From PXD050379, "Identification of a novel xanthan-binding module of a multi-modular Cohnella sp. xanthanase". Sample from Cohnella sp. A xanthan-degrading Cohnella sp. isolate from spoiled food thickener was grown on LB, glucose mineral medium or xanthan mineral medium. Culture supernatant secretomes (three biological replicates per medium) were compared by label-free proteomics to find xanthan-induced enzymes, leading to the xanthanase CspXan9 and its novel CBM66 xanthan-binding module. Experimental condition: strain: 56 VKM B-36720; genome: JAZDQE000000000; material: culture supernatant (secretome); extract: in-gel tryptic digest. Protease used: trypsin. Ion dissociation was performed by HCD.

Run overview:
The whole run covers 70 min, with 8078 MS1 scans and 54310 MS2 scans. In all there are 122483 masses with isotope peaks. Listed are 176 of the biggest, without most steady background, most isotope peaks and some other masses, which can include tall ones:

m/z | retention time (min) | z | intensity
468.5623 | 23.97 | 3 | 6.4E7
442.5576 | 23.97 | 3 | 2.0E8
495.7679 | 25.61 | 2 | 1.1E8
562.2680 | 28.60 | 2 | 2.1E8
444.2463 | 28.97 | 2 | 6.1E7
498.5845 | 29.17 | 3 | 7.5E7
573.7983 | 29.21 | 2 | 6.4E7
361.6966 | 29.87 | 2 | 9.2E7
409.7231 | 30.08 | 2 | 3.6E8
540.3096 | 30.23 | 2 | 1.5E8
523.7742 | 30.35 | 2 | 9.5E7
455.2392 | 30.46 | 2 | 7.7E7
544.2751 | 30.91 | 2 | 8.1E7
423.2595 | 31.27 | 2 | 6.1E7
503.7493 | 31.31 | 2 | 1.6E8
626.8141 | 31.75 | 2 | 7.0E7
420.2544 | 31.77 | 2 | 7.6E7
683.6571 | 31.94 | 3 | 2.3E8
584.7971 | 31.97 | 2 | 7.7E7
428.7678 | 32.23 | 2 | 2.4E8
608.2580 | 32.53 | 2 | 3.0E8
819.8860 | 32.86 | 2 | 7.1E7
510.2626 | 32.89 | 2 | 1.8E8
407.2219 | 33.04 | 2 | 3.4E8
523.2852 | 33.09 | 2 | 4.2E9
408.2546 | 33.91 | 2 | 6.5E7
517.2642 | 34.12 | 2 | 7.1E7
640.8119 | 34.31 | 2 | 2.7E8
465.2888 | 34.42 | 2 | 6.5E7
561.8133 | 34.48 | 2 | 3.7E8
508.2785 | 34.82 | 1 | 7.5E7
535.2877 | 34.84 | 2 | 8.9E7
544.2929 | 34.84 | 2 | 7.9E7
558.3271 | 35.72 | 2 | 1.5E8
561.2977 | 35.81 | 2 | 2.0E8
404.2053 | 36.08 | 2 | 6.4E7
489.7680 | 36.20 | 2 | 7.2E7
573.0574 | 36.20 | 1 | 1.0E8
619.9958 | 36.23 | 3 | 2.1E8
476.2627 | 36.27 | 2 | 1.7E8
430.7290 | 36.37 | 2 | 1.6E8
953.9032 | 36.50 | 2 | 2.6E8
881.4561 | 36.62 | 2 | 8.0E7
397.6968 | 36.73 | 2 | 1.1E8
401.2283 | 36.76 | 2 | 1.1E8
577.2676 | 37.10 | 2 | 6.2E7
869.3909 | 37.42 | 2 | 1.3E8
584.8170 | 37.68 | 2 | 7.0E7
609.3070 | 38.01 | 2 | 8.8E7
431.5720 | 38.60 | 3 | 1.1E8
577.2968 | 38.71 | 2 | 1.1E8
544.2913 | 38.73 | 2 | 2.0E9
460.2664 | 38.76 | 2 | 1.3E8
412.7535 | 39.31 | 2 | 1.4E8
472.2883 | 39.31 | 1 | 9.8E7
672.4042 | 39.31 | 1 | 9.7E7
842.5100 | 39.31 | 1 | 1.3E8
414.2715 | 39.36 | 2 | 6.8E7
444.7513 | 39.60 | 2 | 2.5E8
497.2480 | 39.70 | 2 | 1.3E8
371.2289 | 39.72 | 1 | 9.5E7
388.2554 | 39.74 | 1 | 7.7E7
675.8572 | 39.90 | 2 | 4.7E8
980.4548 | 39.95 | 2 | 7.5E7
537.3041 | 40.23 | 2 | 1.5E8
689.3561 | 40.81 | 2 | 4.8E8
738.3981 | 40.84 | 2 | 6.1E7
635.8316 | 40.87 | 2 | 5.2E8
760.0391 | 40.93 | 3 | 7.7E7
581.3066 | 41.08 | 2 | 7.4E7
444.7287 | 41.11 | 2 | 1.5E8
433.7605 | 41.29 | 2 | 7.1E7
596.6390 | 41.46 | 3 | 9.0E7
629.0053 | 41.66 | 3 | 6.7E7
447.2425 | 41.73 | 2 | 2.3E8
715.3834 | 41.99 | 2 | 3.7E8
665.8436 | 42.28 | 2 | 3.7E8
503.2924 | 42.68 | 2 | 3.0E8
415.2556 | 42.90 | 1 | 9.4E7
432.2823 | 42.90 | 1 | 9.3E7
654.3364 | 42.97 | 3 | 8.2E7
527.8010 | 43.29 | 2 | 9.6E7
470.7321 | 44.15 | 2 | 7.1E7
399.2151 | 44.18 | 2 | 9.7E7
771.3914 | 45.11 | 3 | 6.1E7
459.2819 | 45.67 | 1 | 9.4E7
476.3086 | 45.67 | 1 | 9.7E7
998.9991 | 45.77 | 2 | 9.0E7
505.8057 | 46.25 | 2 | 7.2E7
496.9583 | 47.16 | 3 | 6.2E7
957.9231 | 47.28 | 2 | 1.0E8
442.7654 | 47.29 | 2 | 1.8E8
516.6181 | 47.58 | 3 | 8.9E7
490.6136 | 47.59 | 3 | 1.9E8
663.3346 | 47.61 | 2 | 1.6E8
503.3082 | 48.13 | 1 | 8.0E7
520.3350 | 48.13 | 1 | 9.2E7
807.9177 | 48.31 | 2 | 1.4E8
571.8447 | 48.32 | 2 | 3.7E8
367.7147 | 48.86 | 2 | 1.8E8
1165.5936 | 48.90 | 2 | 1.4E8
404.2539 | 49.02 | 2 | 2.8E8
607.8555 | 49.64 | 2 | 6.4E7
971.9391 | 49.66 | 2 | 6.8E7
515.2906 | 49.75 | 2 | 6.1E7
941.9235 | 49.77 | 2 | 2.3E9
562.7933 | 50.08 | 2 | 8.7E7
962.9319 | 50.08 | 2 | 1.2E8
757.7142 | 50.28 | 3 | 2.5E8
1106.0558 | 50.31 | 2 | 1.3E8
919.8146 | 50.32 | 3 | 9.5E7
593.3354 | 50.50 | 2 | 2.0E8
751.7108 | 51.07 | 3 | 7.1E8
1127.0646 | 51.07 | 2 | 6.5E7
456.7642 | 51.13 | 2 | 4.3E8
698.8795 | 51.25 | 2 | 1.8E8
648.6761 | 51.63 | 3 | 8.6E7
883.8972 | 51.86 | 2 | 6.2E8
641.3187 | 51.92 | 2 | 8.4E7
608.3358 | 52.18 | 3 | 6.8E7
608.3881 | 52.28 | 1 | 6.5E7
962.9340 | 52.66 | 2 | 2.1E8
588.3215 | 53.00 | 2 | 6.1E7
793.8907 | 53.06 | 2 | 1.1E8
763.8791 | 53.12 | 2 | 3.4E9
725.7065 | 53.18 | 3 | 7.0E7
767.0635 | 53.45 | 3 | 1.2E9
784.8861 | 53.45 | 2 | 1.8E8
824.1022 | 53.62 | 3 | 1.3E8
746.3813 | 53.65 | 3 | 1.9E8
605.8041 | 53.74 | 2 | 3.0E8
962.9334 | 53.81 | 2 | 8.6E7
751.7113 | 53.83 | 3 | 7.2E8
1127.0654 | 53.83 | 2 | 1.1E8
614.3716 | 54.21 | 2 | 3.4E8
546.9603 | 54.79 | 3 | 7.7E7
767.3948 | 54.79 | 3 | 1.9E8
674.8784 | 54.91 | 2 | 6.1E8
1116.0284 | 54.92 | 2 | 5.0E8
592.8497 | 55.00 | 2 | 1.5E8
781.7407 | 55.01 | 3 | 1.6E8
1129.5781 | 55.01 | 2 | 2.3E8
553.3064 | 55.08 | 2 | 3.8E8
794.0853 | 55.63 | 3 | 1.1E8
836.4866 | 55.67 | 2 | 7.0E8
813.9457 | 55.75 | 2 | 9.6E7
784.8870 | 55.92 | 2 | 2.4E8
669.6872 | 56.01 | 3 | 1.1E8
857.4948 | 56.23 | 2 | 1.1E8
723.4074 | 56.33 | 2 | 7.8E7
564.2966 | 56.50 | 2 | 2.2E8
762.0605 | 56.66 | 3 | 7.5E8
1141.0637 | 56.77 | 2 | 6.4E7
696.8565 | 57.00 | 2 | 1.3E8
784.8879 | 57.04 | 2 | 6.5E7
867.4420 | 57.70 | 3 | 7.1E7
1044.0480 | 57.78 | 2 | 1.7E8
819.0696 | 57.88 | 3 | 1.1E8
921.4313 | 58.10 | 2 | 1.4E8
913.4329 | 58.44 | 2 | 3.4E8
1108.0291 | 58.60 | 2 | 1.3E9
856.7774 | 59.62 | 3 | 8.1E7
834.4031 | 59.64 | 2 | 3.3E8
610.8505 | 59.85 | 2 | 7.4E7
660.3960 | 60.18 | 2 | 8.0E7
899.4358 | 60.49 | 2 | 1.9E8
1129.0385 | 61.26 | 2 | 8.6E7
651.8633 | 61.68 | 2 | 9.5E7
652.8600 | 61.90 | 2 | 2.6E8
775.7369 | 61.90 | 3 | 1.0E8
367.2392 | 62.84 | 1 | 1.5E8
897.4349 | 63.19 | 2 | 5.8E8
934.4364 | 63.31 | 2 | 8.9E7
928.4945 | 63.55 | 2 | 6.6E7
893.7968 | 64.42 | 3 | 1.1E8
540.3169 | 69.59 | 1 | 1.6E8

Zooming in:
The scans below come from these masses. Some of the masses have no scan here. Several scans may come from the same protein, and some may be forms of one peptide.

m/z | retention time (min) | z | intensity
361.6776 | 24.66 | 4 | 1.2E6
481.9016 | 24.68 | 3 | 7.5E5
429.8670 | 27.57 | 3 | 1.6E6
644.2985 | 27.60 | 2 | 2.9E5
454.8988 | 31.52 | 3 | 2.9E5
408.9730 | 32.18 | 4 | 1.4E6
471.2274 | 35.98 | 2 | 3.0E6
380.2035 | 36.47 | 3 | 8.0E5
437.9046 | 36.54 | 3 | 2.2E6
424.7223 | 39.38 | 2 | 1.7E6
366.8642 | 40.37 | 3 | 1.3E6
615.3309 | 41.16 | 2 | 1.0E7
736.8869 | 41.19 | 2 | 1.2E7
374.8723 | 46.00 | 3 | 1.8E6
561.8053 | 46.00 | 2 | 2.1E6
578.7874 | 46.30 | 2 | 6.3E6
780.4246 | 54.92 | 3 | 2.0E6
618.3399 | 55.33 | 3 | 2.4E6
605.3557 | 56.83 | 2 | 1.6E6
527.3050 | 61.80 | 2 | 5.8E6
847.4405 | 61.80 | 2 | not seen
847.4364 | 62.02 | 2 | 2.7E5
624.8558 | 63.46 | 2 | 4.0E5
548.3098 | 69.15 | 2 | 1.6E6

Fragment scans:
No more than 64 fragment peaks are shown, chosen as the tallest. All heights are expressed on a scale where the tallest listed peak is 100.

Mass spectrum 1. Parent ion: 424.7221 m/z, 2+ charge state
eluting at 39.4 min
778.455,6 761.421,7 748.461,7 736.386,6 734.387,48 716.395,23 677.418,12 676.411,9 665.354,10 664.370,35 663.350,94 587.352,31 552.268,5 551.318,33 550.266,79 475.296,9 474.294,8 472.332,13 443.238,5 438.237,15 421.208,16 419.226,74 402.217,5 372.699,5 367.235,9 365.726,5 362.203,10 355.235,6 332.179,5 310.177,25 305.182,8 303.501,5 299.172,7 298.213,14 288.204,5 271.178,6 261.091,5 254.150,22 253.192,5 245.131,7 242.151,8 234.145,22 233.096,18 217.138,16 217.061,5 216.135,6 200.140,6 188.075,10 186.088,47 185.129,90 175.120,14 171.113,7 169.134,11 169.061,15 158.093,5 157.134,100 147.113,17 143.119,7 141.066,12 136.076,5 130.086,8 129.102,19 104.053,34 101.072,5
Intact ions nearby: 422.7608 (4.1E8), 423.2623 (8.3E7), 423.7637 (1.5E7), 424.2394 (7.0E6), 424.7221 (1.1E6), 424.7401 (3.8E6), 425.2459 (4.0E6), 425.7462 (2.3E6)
Shortlist:
- MEDAILR at M+1	90%
Assigned peaks: y_1 = 175.120, y_2 = 288.204, y_5 = 587.352, y_6 = 716.395, b_2 = 261.091, y_1-NH3 = 158.093, y_2-NH3 = 271.178, a_2 = 233.096, imm M = 104.053

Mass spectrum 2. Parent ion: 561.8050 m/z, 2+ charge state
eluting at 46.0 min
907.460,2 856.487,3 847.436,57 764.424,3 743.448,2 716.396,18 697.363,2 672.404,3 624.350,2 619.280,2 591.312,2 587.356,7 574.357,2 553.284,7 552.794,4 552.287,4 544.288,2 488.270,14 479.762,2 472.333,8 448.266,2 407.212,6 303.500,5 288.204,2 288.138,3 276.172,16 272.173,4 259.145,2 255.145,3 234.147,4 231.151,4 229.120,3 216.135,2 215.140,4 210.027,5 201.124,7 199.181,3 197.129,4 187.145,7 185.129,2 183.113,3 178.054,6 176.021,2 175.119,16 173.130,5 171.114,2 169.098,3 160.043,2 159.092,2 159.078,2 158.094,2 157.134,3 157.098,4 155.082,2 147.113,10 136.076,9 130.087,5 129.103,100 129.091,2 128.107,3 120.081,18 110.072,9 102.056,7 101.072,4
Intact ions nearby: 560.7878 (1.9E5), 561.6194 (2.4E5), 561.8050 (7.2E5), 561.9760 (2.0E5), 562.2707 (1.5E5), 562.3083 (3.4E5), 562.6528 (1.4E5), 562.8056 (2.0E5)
Shortlist:
- FKMEDAILR	99%
Assigned peaks: y_1 = 175.119, y_2 = 288.204, y_5 = 587.356, y_6 = 716.396, y_7 = 847.436, y_8++ = 488.270, b_2 = 276.172, b_3 = 407.212, y_1-NH3 = 158.094, y_8-NH3++ = 479.762, b_2-NH3 = 259.145, prec-H2O++ = 552.794, imm E = 102.056, imm F = 120.081

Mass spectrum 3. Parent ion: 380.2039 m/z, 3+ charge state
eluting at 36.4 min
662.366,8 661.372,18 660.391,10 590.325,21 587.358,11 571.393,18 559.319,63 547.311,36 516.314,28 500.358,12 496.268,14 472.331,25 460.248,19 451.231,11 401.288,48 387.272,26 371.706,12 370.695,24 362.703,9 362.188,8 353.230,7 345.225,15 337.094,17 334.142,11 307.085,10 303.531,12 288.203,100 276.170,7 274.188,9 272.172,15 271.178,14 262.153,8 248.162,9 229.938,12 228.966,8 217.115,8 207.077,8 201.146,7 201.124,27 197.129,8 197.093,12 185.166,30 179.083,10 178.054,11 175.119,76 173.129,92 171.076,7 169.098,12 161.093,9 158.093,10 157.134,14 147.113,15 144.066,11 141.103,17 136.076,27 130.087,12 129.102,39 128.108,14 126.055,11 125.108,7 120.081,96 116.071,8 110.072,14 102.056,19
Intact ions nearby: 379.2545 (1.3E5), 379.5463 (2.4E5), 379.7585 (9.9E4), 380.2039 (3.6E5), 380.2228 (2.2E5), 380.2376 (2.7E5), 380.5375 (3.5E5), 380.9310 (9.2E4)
Against scan 2, this peptide measures about 15.99 Da heavier. The peaks in common include that scan's b_2, y_1, y_2 and y_5. Shifted by that mass, divided by the ion's charge: that scan's y_8++ to 496.268.
Shortlist:
- FKM[Oxidation]EDAILR	99%
Assigned peaks: y_1 = 175.119, y_2 = 288.203, y_3 = 401.288, y_3++ = 201.146, y_4 = 472.331, y_5 = 587.358, y_8++ = 496.268, b_2 = 276.170, b_5++ = 334.142, y_1-NH3 = 158.093, y_2-NH3 = 271.178, imm E = 102.056, imm F = 120.081

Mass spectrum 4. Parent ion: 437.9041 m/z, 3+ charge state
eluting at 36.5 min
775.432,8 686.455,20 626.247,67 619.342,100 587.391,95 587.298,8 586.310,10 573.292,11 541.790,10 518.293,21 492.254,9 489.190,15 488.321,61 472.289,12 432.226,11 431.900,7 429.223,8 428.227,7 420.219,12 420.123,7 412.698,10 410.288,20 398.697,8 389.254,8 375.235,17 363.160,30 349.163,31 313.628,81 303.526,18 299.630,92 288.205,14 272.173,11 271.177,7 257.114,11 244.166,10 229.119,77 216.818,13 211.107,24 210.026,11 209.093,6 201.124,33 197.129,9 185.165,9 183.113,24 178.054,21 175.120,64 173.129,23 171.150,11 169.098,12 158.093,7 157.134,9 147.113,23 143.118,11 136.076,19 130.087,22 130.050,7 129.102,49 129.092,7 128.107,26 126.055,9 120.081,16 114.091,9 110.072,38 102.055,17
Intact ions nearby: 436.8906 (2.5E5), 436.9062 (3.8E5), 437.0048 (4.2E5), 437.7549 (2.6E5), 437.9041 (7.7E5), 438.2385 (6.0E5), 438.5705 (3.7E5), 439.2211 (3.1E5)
Shortlist:
- GRC[Carbamidomethyl]DHVVLSLR	99%
Assigned peaks: y_1 = 175.120, y_2 = 288.205, y_3 = 375.235, y_4 = 488.321, y_5 = 587.391, y_6 = 686.455, b_4 = 489.190, b_5 = 626.247, b_5++ = 313.628, b_6++ = 363.160, b_7++ = 412.698, y_1-NH3 = 158.093, y_2-NH3 = 271.177, prec-H2O+++ = 431.900, prec-NH3+++ = 432.226, imm H = 110.072

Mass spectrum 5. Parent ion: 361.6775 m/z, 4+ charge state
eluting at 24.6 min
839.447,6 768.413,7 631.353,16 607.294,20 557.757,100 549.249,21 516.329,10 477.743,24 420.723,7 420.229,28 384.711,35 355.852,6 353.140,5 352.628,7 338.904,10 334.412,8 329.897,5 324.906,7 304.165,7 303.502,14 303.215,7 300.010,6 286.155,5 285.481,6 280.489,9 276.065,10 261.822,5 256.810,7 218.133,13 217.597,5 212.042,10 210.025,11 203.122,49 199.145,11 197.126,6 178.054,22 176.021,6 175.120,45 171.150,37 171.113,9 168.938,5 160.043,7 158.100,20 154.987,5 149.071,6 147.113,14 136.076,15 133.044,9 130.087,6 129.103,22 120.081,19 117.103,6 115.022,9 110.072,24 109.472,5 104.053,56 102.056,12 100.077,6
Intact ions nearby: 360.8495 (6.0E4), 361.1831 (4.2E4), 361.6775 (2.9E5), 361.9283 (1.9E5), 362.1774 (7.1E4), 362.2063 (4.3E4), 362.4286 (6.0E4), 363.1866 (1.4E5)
Shortlist:
- MVVC[Carbamidomethyl]DAHDNVKR	99%
Assigned peaks: y_1 = 175.120, y_2 = 303.215, y_4 = 516.329, y_5 = 631.353, y_6 = 768.413, y_6++ = 384.711, y_6+++ = 256.810, y_7 = 839.447, y_7++ = 420.229, y_7+++ = 280.489, y_8++ = 477.743, y_9++ = 557.757, y_10++ = 607.294, y_9-NH3++ = 549.249, a_2 = 203.122, int VV-CO = 171.150, int VV = 199.145, int C[Carbamidomethyl]D = 276.065, imm M = 104.053, imm H = 110.072, imm C(cam) = 133.044

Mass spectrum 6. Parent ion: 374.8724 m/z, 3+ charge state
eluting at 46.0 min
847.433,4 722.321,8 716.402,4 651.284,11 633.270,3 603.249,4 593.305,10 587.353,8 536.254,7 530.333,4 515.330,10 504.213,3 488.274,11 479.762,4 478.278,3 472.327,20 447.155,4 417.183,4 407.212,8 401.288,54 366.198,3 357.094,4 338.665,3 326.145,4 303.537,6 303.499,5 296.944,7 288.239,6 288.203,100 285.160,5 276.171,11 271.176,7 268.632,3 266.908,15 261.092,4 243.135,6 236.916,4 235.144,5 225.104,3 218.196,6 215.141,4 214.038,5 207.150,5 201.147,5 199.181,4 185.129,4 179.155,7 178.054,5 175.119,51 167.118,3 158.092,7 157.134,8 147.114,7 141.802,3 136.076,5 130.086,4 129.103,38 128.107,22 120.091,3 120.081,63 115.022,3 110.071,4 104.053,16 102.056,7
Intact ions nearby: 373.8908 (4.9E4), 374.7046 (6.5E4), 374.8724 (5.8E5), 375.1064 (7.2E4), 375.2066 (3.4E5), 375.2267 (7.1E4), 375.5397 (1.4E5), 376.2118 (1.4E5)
The same neutral mass as scan 2, at another charge and at about the same time. Recurring here: scan 2's b_2, b_3, y_1, y_2, y_5, y_6, y_7 and y_8++.
Shortlist:
- FKMEDAILR	99%
Assigned peaks: y_1 = 175.119, y_2 = 288.203, y_3 = 401.288, y_3++ = 201.147, y_4 = 472.327, y_5 = 587.353, y_6 = 716.402, y_7 = 847.433, y_8++ = 488.274, b_2 = 276.171, b_3 = 407.212, b_4 = 536.254, b_4++ = 268.632, b_5 = 651.284, b_5++ = 326.145, b_6 = 722.321, y_1-NH3 = 158.092, y_2-NH3 = 271.176, y_8-NH3++ = 479.762, b_5-H2O = 633.270, int AI-CO = 157.134, int AI = 185.129, int ME = 261.092, int MEDA = 447.155, int KMED = 504.213, imm E = 102.056, imm M = 104.053, imm F = 120.081

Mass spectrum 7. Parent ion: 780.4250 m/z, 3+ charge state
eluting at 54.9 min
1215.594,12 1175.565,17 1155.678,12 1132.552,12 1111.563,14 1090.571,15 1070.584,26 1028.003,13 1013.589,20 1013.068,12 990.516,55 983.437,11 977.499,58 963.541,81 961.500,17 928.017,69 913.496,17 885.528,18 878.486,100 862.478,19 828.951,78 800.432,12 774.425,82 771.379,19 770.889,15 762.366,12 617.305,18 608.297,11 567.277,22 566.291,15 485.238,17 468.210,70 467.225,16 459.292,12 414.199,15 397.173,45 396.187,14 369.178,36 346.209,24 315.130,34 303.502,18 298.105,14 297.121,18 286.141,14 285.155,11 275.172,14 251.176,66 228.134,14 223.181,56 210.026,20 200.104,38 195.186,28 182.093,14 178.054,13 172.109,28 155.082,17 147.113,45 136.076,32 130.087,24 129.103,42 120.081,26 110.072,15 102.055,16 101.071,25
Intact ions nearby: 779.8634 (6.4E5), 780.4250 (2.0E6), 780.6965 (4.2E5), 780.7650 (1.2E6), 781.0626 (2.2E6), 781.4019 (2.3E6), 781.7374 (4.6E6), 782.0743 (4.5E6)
Shortlist: not identified

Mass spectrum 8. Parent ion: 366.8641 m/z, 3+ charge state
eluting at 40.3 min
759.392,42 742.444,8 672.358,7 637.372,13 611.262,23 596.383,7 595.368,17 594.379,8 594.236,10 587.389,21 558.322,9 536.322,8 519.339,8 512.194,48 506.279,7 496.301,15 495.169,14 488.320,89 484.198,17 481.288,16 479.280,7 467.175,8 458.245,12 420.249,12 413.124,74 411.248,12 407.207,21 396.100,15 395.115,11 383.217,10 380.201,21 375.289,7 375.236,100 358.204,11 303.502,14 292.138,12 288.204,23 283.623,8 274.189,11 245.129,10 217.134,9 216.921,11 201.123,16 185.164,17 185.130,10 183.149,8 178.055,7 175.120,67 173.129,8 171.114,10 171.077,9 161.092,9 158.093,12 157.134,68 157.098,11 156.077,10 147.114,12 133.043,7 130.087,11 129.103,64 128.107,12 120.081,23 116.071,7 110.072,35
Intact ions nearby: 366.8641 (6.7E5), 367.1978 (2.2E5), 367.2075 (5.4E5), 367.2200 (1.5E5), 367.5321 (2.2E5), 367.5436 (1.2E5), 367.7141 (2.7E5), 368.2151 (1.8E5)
Relative to scan 4, this peptide measures about 213.12 Da lighter. The peaks in common include scan 4's y_1, y_2, y_3, y_4 and y_5. Shifted by that mass: that scan's b_5 to 413.124 (b_3 here).
Shortlist:
- C[Carbamidomethyl]DHVVLSLR	99%
Assigned peaks: y_1 = 175.120, y_2 = 288.204, y_3 = 375.236, y_4 = 488.320, y_5 = 587.389, b_3 = 413.124, b_4 = 512.194, b_5 = 611.262, y_1-NH3 = 158.093, b_3-H2O = 395.115, a_1 = 133.043, a_4 = 484.198, int LS-CO = 173.129, int LS = 201.123, imm H = 110.072

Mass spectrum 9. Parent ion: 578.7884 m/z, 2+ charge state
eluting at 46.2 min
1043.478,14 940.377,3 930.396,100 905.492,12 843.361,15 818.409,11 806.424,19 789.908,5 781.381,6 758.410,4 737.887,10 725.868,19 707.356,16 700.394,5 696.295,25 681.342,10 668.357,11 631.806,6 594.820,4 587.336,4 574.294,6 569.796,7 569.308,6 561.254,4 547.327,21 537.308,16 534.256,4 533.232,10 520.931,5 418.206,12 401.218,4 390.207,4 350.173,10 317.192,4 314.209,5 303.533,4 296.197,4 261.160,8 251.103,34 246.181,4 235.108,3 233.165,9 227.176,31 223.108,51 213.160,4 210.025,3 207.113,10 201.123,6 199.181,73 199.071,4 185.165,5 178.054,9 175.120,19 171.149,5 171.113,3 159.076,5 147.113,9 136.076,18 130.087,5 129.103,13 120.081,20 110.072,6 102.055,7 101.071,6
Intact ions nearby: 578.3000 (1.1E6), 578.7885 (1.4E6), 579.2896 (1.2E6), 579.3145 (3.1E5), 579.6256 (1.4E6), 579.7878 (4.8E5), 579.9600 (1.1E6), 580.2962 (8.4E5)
Shortlist:
- ILSFYDNER	99%
Assigned peaks: y_1 = 175.120, y_3 = 418.206, y_4 = 533.232, y_5 = 696.295, y_6 = 843.361, y_7 = 930.396, y_8 = 1043.478, b_2 = 227.176, b_3 = 314.209, b_3-H2O = 296.197, a_2 = 199.181, int LS = 201.123, int SF-CO = 207.113, int SF = 235.108, imm E = 102.055, imm F = 120.081, imm Y = 136.076

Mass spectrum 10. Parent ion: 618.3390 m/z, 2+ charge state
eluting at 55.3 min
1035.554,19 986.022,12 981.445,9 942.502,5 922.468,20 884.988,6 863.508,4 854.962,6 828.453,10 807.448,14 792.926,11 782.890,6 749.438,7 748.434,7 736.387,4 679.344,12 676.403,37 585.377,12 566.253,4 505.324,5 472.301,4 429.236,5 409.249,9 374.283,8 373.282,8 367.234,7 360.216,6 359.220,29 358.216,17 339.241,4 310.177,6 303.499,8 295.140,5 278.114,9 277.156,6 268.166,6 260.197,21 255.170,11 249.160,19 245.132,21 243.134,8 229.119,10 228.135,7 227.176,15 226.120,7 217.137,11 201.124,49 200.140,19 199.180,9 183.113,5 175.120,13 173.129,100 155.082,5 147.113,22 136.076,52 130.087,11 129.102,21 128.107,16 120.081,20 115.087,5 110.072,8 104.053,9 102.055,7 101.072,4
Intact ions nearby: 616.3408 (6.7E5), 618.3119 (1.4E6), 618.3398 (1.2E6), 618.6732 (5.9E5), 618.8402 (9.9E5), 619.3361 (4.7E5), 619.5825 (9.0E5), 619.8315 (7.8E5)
Shortlist:
- SIIDMPGIVYK	95%
Assigned peaks: y_1 = 147.113, y_2 = 310.177, y_3 = 409.249, y_6 = 676.403, y_7 = 807.448, y_8 = 922.468, y_9 = 1035.554, b_2 = 201.124, b_4 = 429.236, y_1-H2O = 129.102, y_1-NH3 = 130.087, b_2-H2O = 183.113, a_2 = 173.129, int PG = 155.082, int II-CO = 199.180, int II = 227.176, int ID = 229.119, int PGI = 268.166, int PGIV = 367.234, imm M = 104.053, imm Y = 136.076

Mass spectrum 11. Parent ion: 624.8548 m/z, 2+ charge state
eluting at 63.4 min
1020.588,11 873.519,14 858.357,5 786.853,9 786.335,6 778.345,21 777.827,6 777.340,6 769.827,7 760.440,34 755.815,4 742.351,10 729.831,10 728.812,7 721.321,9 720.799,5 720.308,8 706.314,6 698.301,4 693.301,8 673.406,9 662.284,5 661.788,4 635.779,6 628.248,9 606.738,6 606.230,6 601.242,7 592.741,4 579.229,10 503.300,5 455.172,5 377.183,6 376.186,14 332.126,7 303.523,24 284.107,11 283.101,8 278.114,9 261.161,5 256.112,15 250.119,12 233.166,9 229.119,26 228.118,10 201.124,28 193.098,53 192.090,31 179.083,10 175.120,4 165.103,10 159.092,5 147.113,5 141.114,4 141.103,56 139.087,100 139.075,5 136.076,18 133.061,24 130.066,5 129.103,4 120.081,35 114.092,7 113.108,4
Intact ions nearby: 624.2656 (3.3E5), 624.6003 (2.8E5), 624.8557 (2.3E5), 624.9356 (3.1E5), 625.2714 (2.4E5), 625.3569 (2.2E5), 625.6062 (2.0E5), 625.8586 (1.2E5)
Shortlist:
- DIFISGLGWIK	99%
Assigned peaks: y_1 = 147.113, y_4 = 503.300, y_6 = 673.406, y_7 = 760.440, y_8 = 873.519, y_9 = 1020.588, b_2 = 229.119, b_3 = 376.186, y_1-H2O = 129.103, a_2 = 201.124, imm F = 120.081, imm W = 159.092

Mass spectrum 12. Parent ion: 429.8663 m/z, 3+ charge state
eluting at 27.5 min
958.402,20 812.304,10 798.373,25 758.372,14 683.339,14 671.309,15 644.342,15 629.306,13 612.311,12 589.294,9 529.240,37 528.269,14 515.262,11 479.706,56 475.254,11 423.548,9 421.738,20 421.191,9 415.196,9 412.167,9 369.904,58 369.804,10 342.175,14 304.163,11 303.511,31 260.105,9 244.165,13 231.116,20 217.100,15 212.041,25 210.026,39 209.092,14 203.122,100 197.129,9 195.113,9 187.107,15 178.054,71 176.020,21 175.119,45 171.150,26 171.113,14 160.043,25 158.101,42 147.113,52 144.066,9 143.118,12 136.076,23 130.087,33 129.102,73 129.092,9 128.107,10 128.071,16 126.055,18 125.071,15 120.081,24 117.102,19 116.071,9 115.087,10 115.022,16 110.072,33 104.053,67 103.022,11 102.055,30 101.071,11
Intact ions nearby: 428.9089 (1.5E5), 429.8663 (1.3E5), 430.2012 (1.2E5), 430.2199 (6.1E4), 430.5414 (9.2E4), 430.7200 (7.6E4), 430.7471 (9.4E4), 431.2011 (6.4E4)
Against scan 5, the neutral mass is about 156.10 Da lighter. Moved by the same mass, divided by the ion's charge: that scan's y_2 to 147.113 (y_1 here), y_5 to 475.254 (y_4 here), y_6 to 612.311 (y_5 here), y_7 to 683.339 (y_6 here), y_7++ to 342.175 (y_6++ here).
Shortlist:
- MVVC[Carbamidomethyl]DAHDNVK	99%
Assigned peaks: y_1 = 147.113, y_4 = 475.254, y_5 = 612.311, y_6 = 683.339, y_6++ = 342.175, y_7 = 798.373, y_8 = 958.402, y_8++ = 479.706, y_9++ = 529.240, b_2 = 231.116, y_1-H2O = 129.102, y_1-NH3 = 130.087, a_2 = 203.122, imm M = 104.053, imm H = 110.072

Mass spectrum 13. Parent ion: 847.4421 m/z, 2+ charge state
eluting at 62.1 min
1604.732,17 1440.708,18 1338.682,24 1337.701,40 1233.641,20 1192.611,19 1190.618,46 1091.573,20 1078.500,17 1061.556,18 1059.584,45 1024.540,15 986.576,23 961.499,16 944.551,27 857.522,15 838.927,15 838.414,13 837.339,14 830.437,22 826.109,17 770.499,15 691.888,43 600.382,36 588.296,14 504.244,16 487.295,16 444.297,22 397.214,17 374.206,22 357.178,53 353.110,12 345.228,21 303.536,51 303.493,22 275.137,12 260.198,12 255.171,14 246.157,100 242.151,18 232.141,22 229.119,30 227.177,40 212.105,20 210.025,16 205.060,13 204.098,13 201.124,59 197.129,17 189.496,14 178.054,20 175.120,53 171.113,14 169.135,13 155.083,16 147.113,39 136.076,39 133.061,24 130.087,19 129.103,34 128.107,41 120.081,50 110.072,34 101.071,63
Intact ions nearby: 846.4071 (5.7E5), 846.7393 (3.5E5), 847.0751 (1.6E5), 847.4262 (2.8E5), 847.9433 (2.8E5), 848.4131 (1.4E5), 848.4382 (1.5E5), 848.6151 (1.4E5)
Shortlist:
- DLQFMDSSGLGVVLGR	90%
Assigned peaks: y_1 = 175.120, y_2 = 232.141, y_3 = 345.228, y_4 = 444.297, y_6 = 600.382, y_8 = 770.499, y_9 = 857.522, y_10 = 944.551, y_11 = 1059.584, y_12 = 1190.618, y_13 = 1337.701, b_2 = 229.119, b_3 = 357.178, b_4 = 504.244, b_7 = 837.339, a_2 = 201.124, prec-H2O++ = 838.414, prec-NH3++ = 838.927, imm Q = 101.071, imm F = 120.081

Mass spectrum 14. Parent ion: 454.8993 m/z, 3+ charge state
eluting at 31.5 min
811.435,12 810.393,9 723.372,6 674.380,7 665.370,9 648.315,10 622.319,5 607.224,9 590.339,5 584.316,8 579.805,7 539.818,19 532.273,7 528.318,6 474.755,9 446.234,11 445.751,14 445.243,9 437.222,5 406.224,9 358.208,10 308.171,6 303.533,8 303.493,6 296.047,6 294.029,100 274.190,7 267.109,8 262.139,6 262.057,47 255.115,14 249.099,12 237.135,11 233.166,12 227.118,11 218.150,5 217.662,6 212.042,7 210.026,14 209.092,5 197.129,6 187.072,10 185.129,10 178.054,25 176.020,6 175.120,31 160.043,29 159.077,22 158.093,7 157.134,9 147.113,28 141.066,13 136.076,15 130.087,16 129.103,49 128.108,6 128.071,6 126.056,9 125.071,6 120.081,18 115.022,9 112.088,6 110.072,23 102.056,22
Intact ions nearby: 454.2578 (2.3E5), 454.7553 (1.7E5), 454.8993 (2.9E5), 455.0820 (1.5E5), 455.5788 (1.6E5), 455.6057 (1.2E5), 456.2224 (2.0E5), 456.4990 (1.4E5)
Shortlist:
- GELDHHTADIVR	99%
Assigned peaks: y_1 = 175.120, y_2 = 274.190, y_6 = 674.380, y_7 = 811.435, y_7++ = 406.224, y_8++ = 474.755, y_9++ = 532.273, b_2 = 187.072, y_1-NH3 = 158.093, y_10-H2O++ = 579.805, a_2 = 159.077, imm E = 102.056, imm H = 110.072, imm R-NH3 = 112.088

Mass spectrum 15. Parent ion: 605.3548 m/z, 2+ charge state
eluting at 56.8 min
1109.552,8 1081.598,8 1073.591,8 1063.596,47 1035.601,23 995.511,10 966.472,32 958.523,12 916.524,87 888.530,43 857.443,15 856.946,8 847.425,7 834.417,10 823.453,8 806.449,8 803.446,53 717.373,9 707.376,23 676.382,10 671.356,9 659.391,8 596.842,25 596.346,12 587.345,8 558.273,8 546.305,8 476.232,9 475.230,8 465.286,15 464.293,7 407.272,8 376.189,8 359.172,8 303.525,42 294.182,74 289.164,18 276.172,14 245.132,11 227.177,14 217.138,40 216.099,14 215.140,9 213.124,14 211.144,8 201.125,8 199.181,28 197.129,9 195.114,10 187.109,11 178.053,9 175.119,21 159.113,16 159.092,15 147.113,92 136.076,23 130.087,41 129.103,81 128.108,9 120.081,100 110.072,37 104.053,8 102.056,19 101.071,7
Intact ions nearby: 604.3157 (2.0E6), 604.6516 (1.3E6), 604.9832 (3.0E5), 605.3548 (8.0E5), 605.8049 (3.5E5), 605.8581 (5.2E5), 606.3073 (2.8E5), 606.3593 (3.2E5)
Shortlist:
- RLFELSGLFK	90%
Assigned peaks: y_1 = 147.113, y_2 = 294.182, y_4 = 464.293, b_4 = 546.305, b_5 = 659.391, b_7 = 803.446, b_8 = 916.524, b_9 = 1063.596, y_1-H2O = 129.103, y_1-NH3 = 130.087, y_2-H2O = 276.172, a_8 = 888.530, a_9 = 1035.601, prec-H2O++ = 596.346, prec-NH3++ = 596.842, int LS = 201.125, imm E = 102.056, imm F = 120.081

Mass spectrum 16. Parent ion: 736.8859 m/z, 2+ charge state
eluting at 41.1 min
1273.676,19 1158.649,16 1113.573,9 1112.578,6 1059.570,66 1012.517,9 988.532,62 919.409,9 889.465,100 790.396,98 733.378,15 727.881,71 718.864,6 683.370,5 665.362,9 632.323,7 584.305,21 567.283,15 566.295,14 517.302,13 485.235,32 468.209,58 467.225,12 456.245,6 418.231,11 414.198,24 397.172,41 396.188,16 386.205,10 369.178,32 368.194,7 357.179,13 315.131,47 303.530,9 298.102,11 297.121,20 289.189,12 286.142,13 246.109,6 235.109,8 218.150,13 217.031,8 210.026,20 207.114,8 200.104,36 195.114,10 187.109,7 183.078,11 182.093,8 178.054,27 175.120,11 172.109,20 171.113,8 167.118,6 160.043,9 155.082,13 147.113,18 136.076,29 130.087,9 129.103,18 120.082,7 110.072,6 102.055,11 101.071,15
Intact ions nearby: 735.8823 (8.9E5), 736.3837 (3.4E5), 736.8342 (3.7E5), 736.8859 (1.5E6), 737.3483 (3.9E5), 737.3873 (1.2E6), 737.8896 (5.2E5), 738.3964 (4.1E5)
Shortlist:
- QADVAVVGTDVEAAK	99%
Assigned peaks: y_1 = 147.113, y_2 = 218.150, y_3 = 289.189, y_4 = 418.231, y_5 = 517.302, y_6 = 632.323, y_7 = 733.378, y_8 = 790.396, y_9 = 889.465, y_10 = 988.532, y_11 = 1059.570, y_12 = 1158.649, y_13 = 1273.676, b_2 = 200.104, b_3 = 315.131, b_4 = 414.198, b_5 = 485.235, b_6 = 584.305, b_7 = 683.370, y_1-H2O = 129.103, y_1-NH3 = 130.087, b_2-H2O = 182.093, b_2-NH3 = 183.078, b_3-H2O = 297.121, b_3-NH3 = 298.102, b_4-H2O = 396.188, b_4-NH3 = 397.172, b_5-H2O = 467.225, b_5-NH3 = 468.209, b_6-H2O = 566.295, b_6-NH3 = 567.283, b_7-H2O = 665.362, a_1 = 101.071, a_2 = 172.109, a_4 = 386.205, prec-H2O++ = 727.881, int VA = 171.113, int ADV = 286.142, int ADVA = 357.179, imm E = 102.055

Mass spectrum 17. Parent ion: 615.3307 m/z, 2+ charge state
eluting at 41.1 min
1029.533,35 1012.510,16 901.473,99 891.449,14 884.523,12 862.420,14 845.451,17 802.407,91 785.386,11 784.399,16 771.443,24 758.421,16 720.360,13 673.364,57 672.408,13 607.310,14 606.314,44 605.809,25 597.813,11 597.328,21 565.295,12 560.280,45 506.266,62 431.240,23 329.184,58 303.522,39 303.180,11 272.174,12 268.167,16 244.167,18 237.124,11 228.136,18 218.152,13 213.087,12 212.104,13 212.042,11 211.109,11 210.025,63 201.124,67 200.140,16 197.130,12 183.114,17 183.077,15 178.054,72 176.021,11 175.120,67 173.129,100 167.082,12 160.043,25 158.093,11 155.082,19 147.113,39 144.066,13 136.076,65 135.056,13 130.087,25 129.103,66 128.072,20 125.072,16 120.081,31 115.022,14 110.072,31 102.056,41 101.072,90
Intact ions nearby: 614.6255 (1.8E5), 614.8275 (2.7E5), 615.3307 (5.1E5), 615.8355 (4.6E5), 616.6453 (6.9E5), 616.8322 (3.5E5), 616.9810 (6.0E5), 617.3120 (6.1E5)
Shortlist:
- SLQVELEQQR	99%
Assigned peaks: y_1 = 175.120, y_2 = 303.180, y_3 = 431.240, y_4 = 560.280, y_5 = 673.364, y_6 = 802.407, y_7 = 901.473, y_8 = 1029.533, b_2 = 201.124, b_3 = 329.184, y_1-NH3 = 158.093, y_6-H2O = 784.399, y_6-NH3 = 785.386, y_8-NH3 = 1012.510, y_8-H2O++ = 506.266, b_2-H2O = 183.114, a_2 = 173.129, int QV-CO = 200.140, int QV = 228.136, imm Q = 101.072, imm E = 102.056

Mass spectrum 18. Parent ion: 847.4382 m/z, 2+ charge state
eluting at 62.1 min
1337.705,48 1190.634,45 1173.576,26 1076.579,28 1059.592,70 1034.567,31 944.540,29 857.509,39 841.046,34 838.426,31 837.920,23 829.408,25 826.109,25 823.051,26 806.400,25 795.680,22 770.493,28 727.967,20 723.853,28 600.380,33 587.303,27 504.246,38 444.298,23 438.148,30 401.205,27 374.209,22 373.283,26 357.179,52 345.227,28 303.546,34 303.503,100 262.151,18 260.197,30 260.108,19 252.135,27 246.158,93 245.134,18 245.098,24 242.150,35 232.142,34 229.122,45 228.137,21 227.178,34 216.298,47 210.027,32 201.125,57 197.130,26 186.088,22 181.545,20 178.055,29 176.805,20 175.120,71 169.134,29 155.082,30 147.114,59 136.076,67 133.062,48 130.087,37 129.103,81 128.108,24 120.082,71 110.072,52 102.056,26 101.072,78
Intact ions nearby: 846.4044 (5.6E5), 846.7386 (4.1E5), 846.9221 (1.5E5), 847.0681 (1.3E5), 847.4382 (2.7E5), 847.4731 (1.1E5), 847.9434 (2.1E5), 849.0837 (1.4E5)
The same precursor as scan 13 and at about the same time. Shared peaks include that scan's y_4, y_6, y_8, y_9, y_10, y_11, y_12 and y_13.
Shortlist:
- DLQFMDSSGLGVVLGR	99%
Assigned peaks: y_1 = 175.120, y_2 = 232.142, y_3 = 345.227, y_4 = 444.298, y_6 = 600.380, y_8 = 770.493, y_9 = 857.509, y_10 = 944.540, y_11 = 1059.592, y_12 = 1190.634, y_13 = 1337.705, b_2 = 229.122, b_3 = 357.179, b_4 = 504.246, y_12-NH3 = 1173.576, y_12-NH3++ = 587.303, a_2 = 201.125, prec-H2O++ = 838.426, int GLG = 228.137, imm Q = 101.072, imm F = 120.082

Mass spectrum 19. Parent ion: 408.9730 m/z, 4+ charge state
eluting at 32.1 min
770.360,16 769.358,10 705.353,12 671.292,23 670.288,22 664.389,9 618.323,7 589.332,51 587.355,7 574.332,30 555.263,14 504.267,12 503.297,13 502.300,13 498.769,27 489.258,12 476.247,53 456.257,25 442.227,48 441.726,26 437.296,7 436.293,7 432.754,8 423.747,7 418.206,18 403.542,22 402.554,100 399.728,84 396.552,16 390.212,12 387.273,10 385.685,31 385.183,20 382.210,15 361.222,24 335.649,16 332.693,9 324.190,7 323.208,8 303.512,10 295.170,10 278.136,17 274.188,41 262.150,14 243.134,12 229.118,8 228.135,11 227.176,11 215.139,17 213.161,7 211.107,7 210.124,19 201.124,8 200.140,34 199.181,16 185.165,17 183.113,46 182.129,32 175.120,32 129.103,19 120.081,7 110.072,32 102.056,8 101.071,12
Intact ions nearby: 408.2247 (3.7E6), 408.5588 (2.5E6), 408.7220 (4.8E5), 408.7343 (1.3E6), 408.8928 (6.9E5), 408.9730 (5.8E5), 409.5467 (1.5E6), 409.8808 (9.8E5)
Shortlist:
- SLATPM[Oxidation]VITNSDIVR	90%
Assigned peaks: y_1 = 175.120, y_2 = 274.188, y_3 = 387.273, y_4 = 502.300, y_5 = 589.332, y_5++ = 295.170, b_2 = 201.124, b_2-H2O = 183.113

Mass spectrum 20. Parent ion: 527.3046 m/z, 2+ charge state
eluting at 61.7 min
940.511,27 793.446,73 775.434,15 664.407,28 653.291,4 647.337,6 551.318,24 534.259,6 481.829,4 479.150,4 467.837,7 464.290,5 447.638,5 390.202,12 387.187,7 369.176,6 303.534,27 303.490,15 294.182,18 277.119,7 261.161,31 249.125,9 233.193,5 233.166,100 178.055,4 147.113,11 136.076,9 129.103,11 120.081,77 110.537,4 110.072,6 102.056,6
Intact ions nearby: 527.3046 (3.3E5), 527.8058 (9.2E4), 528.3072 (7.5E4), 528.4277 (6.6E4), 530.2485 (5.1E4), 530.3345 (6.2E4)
Relative to scan 15, this peptide measures about 156.10 Da lighter. Shared peaks include that scan's y_1, y_2 and y_4. Shifted by that mass: that scan's b_4 to 390.202 (b_3 here), b_7 to 647.337 (b_6 here).
Shortlist:
- LFELSGLFK	99%
Assigned peaks: y_1 = 147.113, y_2 = 294.182, y_4 = 464.290, y_5 = 551.318, y_6 = 664.407, y_7 = 793.446, y_8 = 940.511, b_2 = 261.161, b_3 = 390.202, b_6 = 647.337, y_1-H2O = 129.103, y_7-H2O = 775.434, a_2 = 233.166, int FE-CO = 249.125, int FE = 277.119, int ELSG = 387.187, imm E = 102.056, imm F = 120.081

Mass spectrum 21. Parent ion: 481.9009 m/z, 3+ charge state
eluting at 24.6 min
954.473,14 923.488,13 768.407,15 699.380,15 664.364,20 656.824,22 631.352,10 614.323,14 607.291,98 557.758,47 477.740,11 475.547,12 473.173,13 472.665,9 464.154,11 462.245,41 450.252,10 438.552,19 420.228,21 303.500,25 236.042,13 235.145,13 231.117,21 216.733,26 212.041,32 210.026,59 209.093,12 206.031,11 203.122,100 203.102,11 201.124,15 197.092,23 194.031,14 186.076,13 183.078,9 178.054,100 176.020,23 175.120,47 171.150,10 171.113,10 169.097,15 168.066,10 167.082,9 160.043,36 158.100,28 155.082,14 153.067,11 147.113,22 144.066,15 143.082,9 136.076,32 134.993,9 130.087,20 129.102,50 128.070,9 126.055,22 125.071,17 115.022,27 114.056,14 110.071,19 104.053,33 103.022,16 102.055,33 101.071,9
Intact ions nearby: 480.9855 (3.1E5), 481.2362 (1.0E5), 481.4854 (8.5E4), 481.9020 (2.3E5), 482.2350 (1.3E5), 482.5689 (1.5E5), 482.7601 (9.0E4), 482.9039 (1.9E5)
Same neutral mass as scan 5, in a different charge state and at about the same time. Shared peaks include that scan's y_1, y_5, y_6, y_7++, y_8++, y_9++ and y_10++.
Shortlist:
- MVVC[Carbamidomethyl]DAHDNVKR	99%
Assigned peaks: y_1 = 175.120, y_5 = 631.352, y_6 = 768.407, y_7++ = 420.228, y_8 = 954.473, y_8++ = 477.740, y_9++ = 557.758, y_10++ = 607.291, y_11++ = 656.824, b_2 = 231.117, y_5-NH3 = 614.323, a_2 = 203.122, imm M = 104.053, imm H = 110.071

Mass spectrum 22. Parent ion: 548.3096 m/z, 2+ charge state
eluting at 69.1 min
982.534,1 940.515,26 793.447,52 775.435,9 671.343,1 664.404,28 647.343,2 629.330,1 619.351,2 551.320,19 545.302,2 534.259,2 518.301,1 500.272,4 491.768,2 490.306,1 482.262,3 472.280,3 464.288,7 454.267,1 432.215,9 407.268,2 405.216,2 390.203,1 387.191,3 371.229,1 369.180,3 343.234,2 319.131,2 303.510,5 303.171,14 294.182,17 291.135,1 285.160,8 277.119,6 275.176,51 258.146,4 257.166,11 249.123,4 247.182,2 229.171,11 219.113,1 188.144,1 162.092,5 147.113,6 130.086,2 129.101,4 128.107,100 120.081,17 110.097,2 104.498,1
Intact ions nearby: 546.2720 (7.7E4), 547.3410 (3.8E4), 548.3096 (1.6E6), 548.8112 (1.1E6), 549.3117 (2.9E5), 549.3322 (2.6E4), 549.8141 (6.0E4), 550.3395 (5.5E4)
Compared with scan 20, this peptide measures about 42.01 Da heavier. The peaks in common include that scan's y_1, y_2, y_4, y_5, y_6, y_7 and y_8. Moved by the same mass: scan 20's b_2 to 303.171, b_3 to 432.215.
Shortlist:
- [Acetyl]-LFELSGLFK	70%
Assigned peaks: y_1 = 147.113, y_2 = 294.182, y_3 = 407.268, y_4 = 464.288, y_5 = 551.320, y_6 = 664.404, y_7 = 793.447, y_8 = 940.515, b_2 = 303.171, b_3 = 432.215, b_4 = 545.302, y_1-H2O = 129.101, y_1-NH3 = 130.086, y_7-H2O = 775.435, b_2-H2O = 285.160, b_6-H2O = 671.343, a_1 = 128.107, a_2 = 275.176, int FE-CO = 249.123, int LSG = 258.146, int FE = 277.119, int LSGL = 371.229, int ELSG = 387.191, int FEL = 390.203, int SGLF = 405.216, imm F = 120.081

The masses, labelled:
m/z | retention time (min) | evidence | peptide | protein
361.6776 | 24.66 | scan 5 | MVVC[Carbamidomethyl]DAHDNVKR | spoIIAA
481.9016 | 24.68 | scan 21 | MVVC[Carbamidomethyl]DAHDNVKR | spoIIAA
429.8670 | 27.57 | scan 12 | MVVC[Carbamidomethyl]DAHDNVK | spoIIAA
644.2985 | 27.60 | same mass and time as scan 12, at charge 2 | MVVC[Carbamidomethyl]DAHDNVK | spoIIAA
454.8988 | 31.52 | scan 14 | GELDHHTADIVR | spoIIAA
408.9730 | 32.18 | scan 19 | SLATPM[Oxidation]VITNSDIVR | -
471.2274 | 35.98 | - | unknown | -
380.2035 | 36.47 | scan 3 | FKM[Oxidation]EDAILR | spoIIAA
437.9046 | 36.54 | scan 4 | GRC[Carbamidomethyl]DHVVLSLR | spoIIAA
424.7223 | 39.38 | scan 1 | MEDAILR at M+1 | spoIIAA
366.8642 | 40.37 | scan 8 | C[Carbamidomethyl]DHVVLSLR | spoIIAA
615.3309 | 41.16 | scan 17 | SLQVELEQQR | spoIIAA
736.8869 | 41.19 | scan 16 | QADVAVVGTDVEAAK | rpsT
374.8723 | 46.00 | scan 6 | FKMEDAILR | spoIIAA
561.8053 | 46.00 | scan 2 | FKMEDAILR | spoIIAA
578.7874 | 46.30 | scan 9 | ILSFYDNER | spoIIAA
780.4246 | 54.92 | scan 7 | unknown | -
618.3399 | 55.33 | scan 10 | SIIDMPGIVYK | yqeH
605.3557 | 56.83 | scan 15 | RLFELSGLFK | spoIIAA
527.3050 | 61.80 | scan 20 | LFELSGLFK | spoIIAA
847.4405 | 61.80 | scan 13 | DLQFMDSSGLGVVLGR | spoIIAA
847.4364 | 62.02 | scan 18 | DLQFMDSSGLGVVLGR | spoIIAA
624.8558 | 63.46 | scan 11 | DIFISGLGWIK | yqeH
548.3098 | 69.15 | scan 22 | [Acetyl]-LFELSGLFK (uncertain) | spoIIAA, if the peptide is right

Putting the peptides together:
- Scans 1, 2, 3, 4, 5, 6, 8, 9, 12, 13, 14, 15, 17, 18, 20 and 21: 12 peptides of Anti-sigma F factor antagonist (spoIIAA, A0ABT6TF16, Cohnella hashimotonis). These scans cover residues 2-11, 20-67 and 78-107 of its 117 residues. Scan 22 may belong here too.
- Scans 10 and 11: 2 peptides of Ribosome biogenesis GTPase YqeH (yqeH, A0ABT6TJ17, Cohnella hashimotonis). These scans cover residues 216-226 and 336-346 of its 372 residues.